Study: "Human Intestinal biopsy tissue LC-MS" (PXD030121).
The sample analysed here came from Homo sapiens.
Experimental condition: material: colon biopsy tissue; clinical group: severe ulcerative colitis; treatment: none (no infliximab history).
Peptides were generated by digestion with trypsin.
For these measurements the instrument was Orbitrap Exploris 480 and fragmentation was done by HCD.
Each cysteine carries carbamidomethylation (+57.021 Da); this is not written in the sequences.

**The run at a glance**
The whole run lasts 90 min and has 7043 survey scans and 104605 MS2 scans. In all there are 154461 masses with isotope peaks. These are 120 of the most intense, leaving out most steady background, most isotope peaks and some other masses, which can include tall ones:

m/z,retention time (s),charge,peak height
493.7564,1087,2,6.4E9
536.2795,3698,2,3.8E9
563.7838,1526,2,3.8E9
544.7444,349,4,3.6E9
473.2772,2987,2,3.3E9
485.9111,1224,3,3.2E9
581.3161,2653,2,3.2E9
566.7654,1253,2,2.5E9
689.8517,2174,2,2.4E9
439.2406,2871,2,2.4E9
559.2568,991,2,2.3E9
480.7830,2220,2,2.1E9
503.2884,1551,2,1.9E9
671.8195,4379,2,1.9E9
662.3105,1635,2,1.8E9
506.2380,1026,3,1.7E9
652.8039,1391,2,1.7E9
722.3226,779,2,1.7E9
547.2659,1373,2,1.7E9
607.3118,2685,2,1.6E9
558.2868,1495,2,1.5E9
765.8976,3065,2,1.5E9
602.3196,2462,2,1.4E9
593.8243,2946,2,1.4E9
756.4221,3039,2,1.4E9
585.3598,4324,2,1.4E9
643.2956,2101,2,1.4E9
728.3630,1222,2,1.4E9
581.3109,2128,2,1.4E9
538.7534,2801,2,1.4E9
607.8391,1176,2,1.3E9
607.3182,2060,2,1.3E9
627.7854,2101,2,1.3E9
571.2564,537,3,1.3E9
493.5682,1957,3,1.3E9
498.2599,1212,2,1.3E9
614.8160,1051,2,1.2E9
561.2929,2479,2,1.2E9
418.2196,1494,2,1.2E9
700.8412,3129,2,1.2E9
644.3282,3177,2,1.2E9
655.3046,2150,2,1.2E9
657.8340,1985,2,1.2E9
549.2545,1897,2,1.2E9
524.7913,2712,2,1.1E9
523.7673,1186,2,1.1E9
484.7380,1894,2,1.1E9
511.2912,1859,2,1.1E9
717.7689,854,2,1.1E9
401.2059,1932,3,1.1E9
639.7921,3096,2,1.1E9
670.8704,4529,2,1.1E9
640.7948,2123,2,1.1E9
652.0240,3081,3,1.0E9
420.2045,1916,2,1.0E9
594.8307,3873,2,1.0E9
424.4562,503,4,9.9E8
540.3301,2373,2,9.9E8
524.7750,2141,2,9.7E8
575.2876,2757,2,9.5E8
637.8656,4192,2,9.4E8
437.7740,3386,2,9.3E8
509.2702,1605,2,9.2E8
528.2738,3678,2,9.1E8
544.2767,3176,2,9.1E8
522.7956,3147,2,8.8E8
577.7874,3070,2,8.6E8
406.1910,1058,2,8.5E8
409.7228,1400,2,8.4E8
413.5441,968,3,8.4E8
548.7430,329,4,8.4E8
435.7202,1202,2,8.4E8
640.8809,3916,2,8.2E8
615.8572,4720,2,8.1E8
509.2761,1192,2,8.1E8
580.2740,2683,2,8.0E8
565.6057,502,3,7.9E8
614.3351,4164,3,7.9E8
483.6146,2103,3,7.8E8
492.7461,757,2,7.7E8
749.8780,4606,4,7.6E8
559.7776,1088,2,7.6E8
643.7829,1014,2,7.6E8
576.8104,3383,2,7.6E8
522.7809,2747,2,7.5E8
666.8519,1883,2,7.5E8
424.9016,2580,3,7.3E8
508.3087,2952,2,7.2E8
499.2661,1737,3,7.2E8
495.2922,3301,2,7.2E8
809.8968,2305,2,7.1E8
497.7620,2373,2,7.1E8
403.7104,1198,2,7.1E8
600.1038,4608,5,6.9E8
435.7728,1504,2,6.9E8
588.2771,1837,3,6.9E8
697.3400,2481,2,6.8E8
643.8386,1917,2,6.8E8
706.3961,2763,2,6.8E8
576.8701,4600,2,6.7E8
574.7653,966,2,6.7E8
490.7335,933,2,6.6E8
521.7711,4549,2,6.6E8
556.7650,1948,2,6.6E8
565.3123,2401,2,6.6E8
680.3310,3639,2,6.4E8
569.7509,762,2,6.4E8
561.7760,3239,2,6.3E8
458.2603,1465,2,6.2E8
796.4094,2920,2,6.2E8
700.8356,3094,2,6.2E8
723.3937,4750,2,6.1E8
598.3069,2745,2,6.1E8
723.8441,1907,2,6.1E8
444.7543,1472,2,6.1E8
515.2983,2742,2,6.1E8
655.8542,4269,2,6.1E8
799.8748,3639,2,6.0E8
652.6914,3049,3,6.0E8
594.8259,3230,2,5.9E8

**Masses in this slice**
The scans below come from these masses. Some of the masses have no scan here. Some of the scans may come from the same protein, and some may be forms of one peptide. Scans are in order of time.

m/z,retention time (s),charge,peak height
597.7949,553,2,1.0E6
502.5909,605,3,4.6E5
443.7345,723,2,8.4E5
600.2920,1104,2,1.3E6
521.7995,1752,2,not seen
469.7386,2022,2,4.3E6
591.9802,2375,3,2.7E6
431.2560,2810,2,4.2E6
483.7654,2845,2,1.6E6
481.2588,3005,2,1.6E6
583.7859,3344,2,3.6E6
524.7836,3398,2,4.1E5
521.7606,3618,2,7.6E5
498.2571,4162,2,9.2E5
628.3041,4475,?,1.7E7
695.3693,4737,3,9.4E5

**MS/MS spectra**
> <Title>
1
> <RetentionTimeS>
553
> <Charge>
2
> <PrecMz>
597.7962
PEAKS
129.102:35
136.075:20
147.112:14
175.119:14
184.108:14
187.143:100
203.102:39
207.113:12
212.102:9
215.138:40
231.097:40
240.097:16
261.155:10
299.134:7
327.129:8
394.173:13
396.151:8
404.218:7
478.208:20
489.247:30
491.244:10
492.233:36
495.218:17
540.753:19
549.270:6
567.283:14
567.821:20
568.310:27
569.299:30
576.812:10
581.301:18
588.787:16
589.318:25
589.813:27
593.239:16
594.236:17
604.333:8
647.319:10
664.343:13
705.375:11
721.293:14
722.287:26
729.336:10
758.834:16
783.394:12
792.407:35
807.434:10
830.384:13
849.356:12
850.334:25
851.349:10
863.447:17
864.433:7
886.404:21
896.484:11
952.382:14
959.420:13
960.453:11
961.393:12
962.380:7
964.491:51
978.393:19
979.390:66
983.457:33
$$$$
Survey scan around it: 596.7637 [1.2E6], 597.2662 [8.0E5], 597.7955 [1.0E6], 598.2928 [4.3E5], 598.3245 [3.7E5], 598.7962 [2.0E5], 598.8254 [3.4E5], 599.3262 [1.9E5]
Interpretation: TETASTLTENK
Probability: 99%
Source protein: Signal-regulatory protein beta-1 isoform 3 (SIRPB1, Q5TFQ8)
Marked peaks:
y1-H2O 129.102
y1 147.112
a2 203.102
b2 231.097
y2 261.155
y4 491.244
prec-H2O^2 588.787
y5 604.333
y6 705.375
y7 792.407
y8 863.447
y9 964.491

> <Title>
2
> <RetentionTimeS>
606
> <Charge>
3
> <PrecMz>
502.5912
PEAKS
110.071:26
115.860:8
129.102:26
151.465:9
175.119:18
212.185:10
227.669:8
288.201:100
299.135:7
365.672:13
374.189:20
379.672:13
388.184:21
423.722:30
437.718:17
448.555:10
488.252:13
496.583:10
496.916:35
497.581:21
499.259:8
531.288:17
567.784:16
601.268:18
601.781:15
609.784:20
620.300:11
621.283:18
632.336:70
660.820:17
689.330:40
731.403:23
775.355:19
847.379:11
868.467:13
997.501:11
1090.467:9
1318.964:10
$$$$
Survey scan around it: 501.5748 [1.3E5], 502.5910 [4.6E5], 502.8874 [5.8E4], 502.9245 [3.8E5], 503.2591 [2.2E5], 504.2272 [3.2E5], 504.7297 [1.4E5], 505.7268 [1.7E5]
Interpretation: KGWHEHVTQDLR
Probability: 99%
Source protein: CREB-binding protein (CREBBP, Q92793)
Marked peaks:
Imm-H 110.071
y1 175.119
y2 288.201
b6-NH3^2 379.672
b6^2 388.184
b7^2 437.718
prec-H2O^3 496.583
prec-NH3^3 496.916
y8^2 499.259
y4 531.288
y9^2 567.784
b10-NH3^2 601.268
b10^2 609.784
b5-H2O 620.300
b5-NH3 621.283
y5 632.336
y10^2 660.820
y11^2 689.330
y6 731.403
b6 775.355
y7 868.467
y8 997.501

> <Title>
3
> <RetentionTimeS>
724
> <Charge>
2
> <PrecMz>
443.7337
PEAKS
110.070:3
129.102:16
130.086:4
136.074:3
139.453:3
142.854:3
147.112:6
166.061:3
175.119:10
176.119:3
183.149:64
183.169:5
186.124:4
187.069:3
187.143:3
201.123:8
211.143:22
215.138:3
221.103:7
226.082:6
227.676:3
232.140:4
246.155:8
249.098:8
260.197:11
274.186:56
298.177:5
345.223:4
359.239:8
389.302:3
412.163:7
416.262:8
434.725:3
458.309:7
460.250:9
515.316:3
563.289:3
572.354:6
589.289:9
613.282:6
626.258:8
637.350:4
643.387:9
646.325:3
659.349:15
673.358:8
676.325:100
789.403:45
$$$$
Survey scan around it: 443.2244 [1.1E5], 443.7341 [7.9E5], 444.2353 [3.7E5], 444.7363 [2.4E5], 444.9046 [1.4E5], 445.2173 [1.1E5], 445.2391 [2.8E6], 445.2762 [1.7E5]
Interpretation: PLSEADVR
Probability: 99%
Source protein: Protein mono-ADP-ribosyltransferase PARP10 (PARP10, Q53GL7)
Marked peaks:
y1 175.119
a2 183.149
internal AD 187.069
internal LS 201.123
b2 211.143
y2 274.186
b3 298.177
prec-H2O^2 434.725
y4 460.250
y5 589.289
b6 613.282
y6 676.325
y7 789.403

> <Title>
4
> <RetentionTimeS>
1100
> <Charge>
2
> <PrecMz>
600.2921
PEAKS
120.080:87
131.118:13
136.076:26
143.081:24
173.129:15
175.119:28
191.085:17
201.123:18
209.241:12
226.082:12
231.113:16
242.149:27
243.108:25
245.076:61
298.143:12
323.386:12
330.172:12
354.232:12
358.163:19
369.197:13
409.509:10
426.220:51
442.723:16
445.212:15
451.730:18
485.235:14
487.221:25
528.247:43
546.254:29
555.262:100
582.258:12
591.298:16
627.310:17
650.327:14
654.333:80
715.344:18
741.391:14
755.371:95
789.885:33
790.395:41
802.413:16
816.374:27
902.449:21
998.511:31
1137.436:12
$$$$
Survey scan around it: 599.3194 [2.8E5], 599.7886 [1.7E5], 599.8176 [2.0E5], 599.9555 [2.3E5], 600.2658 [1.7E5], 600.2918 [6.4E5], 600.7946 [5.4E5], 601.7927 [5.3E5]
Interpretation: [Glu->pyro-Glu]-ESVFTVEGGHR
Probability: 75%
Close rivals: none of these [25%]
Source protein: Prohibitin-2 (PHB2, Q99623), if the peptide is right
Marked peaks:
Imm-F 120.080
internal TV-CO 173.129
y1 175.119
internal TV 201.123
b3 298.143
y3 369.197
y4 426.220
y8-H2O^2 442.723
b4 445.212
y8^2 451.730
b5-H2O 528.247
b5 546.254
y5 555.262
prec-H2O^2 591.298
b6-H2O 627.310
y6 654.333
y7 755.371
y8 902.449

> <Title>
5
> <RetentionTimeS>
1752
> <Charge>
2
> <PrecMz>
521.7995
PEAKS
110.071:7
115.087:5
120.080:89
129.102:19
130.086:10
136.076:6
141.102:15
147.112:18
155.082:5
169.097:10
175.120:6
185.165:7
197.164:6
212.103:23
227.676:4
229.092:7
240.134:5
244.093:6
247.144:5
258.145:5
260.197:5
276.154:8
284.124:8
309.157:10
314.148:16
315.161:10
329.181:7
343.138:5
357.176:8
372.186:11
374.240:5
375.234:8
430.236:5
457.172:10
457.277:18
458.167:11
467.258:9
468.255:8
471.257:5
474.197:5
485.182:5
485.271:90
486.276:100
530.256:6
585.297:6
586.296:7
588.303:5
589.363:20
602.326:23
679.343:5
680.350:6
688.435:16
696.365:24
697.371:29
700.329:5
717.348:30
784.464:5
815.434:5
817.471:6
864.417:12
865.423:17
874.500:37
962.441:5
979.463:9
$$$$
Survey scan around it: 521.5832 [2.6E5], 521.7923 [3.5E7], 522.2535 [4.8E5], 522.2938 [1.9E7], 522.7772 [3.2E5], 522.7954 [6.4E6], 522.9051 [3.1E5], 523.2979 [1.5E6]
Interpretation: APGEVTITVR
Probability: 99%
Source protein: UPF0538 protein C2orf76 (C2orf76, Q3KRA6)
Marked peaks:
a2 141.102
b2 169.097
y1 175.120
internal PGE 284.124
y3 375.234
y9^2 486.276
y5 589.363
y6 688.435
y7 817.471
y8 874.500
Further peaks fit a co-eluting peptide: KGEGLPNFDNNNIK, 3+, precursor 520.60. Ions: y1 147.112, y2 260.197, b4 372.186, y3 374.240, b5 485.271, y5 602.326, b7 696.365, y6 717.348, y7 864.417

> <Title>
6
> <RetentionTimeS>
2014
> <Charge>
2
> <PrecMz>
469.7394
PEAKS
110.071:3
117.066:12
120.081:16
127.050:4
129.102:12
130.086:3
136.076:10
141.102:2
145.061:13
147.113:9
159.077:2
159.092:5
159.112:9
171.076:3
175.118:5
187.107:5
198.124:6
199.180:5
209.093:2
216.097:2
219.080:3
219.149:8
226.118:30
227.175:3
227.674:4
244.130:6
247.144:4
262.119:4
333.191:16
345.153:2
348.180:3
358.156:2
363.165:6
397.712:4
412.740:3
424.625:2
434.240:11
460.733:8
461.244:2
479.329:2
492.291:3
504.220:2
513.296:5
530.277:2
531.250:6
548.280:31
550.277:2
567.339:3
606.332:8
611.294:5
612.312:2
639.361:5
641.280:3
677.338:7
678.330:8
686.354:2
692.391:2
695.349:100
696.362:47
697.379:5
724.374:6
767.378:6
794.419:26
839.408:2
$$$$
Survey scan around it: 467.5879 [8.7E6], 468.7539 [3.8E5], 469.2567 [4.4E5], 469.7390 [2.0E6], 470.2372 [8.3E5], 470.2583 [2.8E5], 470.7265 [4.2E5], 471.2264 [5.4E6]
Interpretation: GSVFNTWK
Probability: 99%
Source protein: Pleckstrin (PLEK, P08567)
Marked peaks:
a2 117.066
Imm-F 120.081
b2-H2O 127.050
y1-H2O 129.102
y1-NH3 130.086
b2 145.061
y1 147.113
Imm-W 159.092
internal SV-CO 159.112
internal SV 187.107
internal NT 216.097
internal VF-CO 219.149
b3-H2O 226.118
b3 244.130
internal VF 247.144
internal FN 262.119
y2 333.191
internal FNT-H2O 345.153
y5^2 348.180
internal FNT 363.165
y6^2 397.712
y3 434.240
prec-H2O^2 460.733
y4-NH3 531.250
y4 548.280
y5-H2O 677.338
y5-NH3 678.330
y5 695.349
y6 794.419

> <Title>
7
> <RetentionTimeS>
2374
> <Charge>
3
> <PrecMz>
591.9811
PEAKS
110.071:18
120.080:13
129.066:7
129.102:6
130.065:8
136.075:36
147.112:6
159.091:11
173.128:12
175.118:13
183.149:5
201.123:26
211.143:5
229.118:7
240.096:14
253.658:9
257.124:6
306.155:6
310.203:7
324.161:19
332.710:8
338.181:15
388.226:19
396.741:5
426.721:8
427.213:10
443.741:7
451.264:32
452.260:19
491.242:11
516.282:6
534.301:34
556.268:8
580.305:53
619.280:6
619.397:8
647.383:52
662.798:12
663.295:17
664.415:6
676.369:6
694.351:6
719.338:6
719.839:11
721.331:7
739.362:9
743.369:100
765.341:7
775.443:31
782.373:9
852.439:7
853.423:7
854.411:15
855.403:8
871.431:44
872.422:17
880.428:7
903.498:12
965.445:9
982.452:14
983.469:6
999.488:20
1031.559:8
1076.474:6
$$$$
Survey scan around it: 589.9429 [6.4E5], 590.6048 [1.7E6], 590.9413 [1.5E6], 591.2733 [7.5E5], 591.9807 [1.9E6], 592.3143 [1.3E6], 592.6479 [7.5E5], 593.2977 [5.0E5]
Interpretation: VSHPLLQQQYELYR
Probability: 99%
Source protein: Protein mono-ADP-ribosyltransferase PARP10 (PARP10, Q53GL7)
Marked peaks:
Imm-H 110.071
Imm-Y 136.075
y1 175.118
internal PL-CO 183.149
internal PL 211.143
internal QQ 257.124
b3-H2O 306.155
b3 324.161
y2 338.181
b7^2 388.226
y6-H2O^2 427.213
b8-NH3^2 443.741
y3 451.264
b8^2 452.260
y7-H2O^2 491.242
b9^2 516.282
b5 534.301
y4 580.305
b6 647.383
y5 743.369
b7 775.443
y6-H2O 853.423
y6-NH3 854.411
y6 871.431
b8 903.498
y7-NH3 982.452
y7 999.488
b9 1031.559

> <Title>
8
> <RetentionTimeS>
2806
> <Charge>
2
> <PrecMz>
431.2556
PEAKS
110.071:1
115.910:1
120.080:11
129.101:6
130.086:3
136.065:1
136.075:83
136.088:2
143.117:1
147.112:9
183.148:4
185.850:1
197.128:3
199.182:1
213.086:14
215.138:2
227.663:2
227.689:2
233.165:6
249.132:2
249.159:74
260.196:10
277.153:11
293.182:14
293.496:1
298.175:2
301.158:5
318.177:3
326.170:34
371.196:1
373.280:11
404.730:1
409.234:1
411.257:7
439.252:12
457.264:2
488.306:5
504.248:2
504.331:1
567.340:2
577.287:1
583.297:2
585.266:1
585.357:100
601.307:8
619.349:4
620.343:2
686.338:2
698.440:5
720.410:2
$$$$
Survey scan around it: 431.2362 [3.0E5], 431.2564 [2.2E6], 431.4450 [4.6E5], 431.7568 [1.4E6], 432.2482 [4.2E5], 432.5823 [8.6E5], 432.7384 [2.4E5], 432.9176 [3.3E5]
Interpretation: YLPDIIK
Probability: 99%
Source protein: Protein phosphatase 1G (PPM1G, O15355)
Marked peaks:
y1-H2O 129.101
y1-NH3 130.086
Imm-Y 136.075
y1 147.112
internal PD 213.086
a2 249.159
y2 260.196
b2 277.153
y5^2 293.182
internal LPD 326.170
y3 373.280
internal LPDI 439.252
y4 488.306
y5 585.357
y6 698.440

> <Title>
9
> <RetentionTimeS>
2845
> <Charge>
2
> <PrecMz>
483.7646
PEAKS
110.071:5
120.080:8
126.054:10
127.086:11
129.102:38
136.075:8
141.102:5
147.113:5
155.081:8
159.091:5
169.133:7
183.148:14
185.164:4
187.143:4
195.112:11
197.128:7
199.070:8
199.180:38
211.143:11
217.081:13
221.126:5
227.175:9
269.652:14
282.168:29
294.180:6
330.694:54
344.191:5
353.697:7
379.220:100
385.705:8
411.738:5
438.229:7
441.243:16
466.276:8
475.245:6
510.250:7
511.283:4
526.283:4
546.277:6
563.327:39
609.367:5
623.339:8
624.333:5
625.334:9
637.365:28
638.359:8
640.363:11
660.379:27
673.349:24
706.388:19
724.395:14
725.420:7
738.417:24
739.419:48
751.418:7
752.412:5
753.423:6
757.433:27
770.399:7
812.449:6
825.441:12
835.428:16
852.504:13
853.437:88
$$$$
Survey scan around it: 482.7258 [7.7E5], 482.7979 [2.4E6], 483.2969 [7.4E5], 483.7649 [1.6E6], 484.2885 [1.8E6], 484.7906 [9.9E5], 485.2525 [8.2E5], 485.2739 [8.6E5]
Interpretation: LEVSPFFK
Probability: 99%
Source protein: Inositol-trisphosphate 3-kinase B (ITPKB, P27987)
Marked peaks:
Imm-F 120.080
y1-H2O 129.102
y1 147.113
y4^2 269.652
y2 294.180
y6-H2O^2 353.697
y3 441.243
b5 526.283
y5 625.334
b6 673.349
y6-H2O 706.388
y6 724.395
y7-H2O 835.428
y7 853.437

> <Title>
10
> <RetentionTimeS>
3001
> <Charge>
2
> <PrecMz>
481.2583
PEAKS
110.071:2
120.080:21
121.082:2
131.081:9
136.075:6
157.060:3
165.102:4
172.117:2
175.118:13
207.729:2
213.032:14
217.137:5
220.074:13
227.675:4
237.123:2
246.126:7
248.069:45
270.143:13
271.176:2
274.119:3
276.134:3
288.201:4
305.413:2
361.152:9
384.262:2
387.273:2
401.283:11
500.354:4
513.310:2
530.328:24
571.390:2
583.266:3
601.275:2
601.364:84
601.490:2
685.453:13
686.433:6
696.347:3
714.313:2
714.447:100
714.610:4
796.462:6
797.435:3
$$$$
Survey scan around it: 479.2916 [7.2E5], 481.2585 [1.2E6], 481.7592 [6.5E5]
Interpretation: SCLAELLR
Probability: 99%
Source protein: Actin filament-associated protein 1-like 2 (AFAP1L2, Q8N4X5)
Marked peaks:
y1 175.118
a2 220.074
internal CL-CO 246.126
b2 248.069
y2-NH3 271.176
internal CL 274.119
y2 288.201
b3 361.152
y3-NH3 384.262
y3 401.283
y4 530.328
y5 601.364
y6 714.447

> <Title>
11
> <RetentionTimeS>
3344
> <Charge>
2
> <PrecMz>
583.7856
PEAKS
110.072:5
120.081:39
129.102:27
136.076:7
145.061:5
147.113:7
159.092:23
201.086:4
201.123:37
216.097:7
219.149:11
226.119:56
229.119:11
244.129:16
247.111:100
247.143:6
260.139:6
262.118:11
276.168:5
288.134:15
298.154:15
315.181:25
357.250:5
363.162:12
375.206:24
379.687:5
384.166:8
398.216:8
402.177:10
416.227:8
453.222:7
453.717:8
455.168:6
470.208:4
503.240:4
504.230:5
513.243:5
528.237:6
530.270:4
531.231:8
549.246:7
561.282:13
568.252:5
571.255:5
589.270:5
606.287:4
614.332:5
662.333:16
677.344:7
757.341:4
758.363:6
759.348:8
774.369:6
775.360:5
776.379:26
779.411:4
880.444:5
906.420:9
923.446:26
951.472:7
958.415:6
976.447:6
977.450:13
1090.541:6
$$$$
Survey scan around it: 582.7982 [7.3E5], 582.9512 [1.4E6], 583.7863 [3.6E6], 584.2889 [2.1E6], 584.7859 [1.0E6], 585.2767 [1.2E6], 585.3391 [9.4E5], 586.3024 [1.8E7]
Compared with scan 6, this peptide measures about 228.09 Da heavier. Shared peaks include scan 6's b2 and b3. Shifted by that mass: that scan's y1 to 375.206 (y3 here), y2 to 561.282 (y4 here), y3 to 662.333 (y5 here), y4 to 776.379 (y6 here), y5 to 923.446 (y7 here).
Interpretation: GSVFNTWKPM
Probability: 99%
Source protein: Pleckstrin (PLEK, P08567)
Marked peaks:
Imm-F 120.081
b2 145.061
Imm-W 159.092
internal NT 216.097
internal VF-CO 219.149
b3-H2O 226.119
b3 244.129
y2 247.111
internal VF 247.143
internal TW-CO 260.139
internal FN 262.118
internal TW 288.134
internal WK 315.181
y3 375.206
y6-H2O^2 379.687
internal NTW-H2O 384.166
internal TWK-H2O 398.216
internal NTW 402.177
internal TWK 416.227
y7-H2O^2 453.222
y7-NH3^2 453.717
internal NTWK 530.270
internal FNTW 549.246
y4 561.282
b6 606.287
y5 662.333
y6-H2O 758.363
y6-NH3 759.348
y6 776.379
y7-NH3 906.420
y7 923.446

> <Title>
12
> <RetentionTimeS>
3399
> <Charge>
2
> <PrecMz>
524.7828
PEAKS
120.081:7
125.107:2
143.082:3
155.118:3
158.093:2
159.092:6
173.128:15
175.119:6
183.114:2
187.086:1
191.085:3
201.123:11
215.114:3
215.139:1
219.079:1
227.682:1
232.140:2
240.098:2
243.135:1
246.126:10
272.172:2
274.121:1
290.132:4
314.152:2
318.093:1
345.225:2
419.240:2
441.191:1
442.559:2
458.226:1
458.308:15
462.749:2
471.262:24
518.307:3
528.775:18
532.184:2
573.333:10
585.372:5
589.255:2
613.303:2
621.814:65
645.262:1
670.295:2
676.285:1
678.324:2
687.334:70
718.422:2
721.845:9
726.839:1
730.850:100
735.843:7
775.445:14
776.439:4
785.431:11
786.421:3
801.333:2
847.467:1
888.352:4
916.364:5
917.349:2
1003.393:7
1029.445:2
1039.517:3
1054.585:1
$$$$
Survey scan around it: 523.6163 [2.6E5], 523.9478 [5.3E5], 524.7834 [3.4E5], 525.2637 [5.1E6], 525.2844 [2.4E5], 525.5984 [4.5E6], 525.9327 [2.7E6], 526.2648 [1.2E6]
Interpretation: CLGSLVFPR
Probability: 90%
Source protein: Nitric oxide synthase 3 (NOS3, P29474)
Marked peaks:
Imm-F 120.081
y1-NH3 158.093
y1 175.119
a2 246.126
y2 272.172
b2 274.121
y3 419.240
y4 518.307
y6 718.422
y7 775.445

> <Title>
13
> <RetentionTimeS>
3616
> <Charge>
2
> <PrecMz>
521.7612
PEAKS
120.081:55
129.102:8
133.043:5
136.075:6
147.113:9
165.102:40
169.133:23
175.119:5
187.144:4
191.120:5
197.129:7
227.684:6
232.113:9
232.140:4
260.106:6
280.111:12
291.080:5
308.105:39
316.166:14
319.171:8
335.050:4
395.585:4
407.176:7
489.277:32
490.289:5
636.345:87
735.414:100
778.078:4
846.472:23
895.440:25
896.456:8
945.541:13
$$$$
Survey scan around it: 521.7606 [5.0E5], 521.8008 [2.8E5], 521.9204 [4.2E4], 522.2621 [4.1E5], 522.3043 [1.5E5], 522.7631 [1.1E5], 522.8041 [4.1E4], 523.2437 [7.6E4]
Interpretation: FCVFGLGSR
Probability: 99%
Source protein: Nitric oxide synthase 3 (NOS3, P29474)
Marked peaks:
Imm-F 120.081
Imm-C(cam) 133.043
y1 175.119
internal CV-CO 232.113
internal CV 260.106
a2 280.111
b2 308.105
y3 319.171
b3 407.176
y5 489.277
y6 636.345
y7 735.414
y8 895.440

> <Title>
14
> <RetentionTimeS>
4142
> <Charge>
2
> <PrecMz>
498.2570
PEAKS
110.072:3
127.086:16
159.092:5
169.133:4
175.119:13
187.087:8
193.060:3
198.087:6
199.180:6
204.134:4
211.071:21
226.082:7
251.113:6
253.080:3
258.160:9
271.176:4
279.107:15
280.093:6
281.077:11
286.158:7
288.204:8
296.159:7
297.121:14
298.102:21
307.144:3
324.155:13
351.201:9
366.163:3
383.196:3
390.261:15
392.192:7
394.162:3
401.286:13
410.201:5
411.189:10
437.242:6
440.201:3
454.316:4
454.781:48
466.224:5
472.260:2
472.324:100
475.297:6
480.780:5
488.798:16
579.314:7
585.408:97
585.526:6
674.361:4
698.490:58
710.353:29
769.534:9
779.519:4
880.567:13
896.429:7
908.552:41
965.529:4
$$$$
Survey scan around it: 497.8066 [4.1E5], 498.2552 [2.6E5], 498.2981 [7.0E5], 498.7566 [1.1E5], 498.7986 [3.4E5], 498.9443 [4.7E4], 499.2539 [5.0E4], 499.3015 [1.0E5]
Interpretation: VWMIDFGK
Probability: 90%
Source protein: Inositol-trisphosphate 3-kinase B (ITPKB, P27987) (or a close relative)
Marked peaks:
Imm-W 159.092
y2 204.134
a2 258.160
y3 351.201
y7-NH3^2 440.201
y4 466.224
y5 579.314
y6 710.353
y7 896.429

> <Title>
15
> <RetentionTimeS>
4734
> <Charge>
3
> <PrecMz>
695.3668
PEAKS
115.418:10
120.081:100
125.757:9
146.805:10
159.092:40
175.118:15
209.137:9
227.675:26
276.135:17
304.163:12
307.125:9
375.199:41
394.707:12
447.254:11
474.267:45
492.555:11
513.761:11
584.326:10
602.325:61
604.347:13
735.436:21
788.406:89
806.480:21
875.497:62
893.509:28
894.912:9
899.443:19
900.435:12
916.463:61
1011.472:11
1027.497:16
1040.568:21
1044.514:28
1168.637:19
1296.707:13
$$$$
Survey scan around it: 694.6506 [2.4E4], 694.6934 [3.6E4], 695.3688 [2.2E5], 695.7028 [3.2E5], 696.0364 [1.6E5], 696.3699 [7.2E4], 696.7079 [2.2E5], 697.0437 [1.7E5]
Interpretation: LPGPLGTVASFQQWQVAER
Probability: 99%
Source protein: Protein mono-ADP-ribosyltransferase PARP10 (PARP10, Q53GL7)
Marked peaks:
Imm-F 120.081
Imm-W 159.092
y1 175.118
internal FQ 276.135
y2 304.163
y3 375.199
y6^2 394.707
y4 474.267
y8-H2O^2 513.761
y5-H2O 584.326
y5 602.325
b8 735.436
y6 788.406
b9 806.480
b10-H2O 875.497
b10 893.509
y7-NH3 899.443
y7 916.463
y8-NH3 1027.497
b11 1040.568
y8 1044.514
b12 1168.637
b13 1296.707

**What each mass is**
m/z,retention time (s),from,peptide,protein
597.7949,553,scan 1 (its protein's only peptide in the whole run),TETASTLTENK,SIRPB1 (rests on one peptide)
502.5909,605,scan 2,KGWHEHVTQDLR,CREBBP
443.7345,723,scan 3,PLSEADVR,PARP10
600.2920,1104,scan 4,[Glu->pyro-Glu]-ESVFTVEGGHR (uncertain),"PHB2, if the peptide is right"
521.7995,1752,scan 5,APGEVTITVR,C2orf76
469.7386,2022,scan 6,GSVFNTWK,PLEK
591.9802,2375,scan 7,VSHPLLQQQYELYR,PARP10
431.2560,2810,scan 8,YLPDIIK,PPM1G
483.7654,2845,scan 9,LEVSPFFK,ITPKB
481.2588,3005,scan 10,SCLAELLR,AFAP1L2
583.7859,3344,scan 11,GSVFNTWKPM,PLEK
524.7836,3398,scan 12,CLGSLVFPR,NOS3
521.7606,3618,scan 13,FCVFGLGSR,NOS3
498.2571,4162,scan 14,VWMIDFGK,ITPKB (or a close relative)
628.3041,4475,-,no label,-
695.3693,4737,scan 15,LPGPLGTVASFQQWQVAER,PARP10

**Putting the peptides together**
- Scans 3, 7 and 15: 3 peptides of Protein mono-ADP-ribosyltransferase PARP10 (PARP10, Q53GL7). These scans cover residues 141-148, 210-228 and 856-869 of its 1025 residues.
- Scans 6 and 11: 2 peptides of Pleckstrin (PLEK, P08567). These scans cover residues 15-24 of its 350 residues.
- Scans 9 and 14: 2 peptides of Inositol-trisphosphate 3-kinase B (ITPKB, P27987). These scans cover residues 865-872 and 893-900 of its 946 residues. 1 of the peptides could also come from a close relative.
- Scans 12 and 13: 2 peptides of Nitric oxide synthase 3 (NOS3, P29474). These scans cover residues 99-107 and 647-655 of its 1203 residues.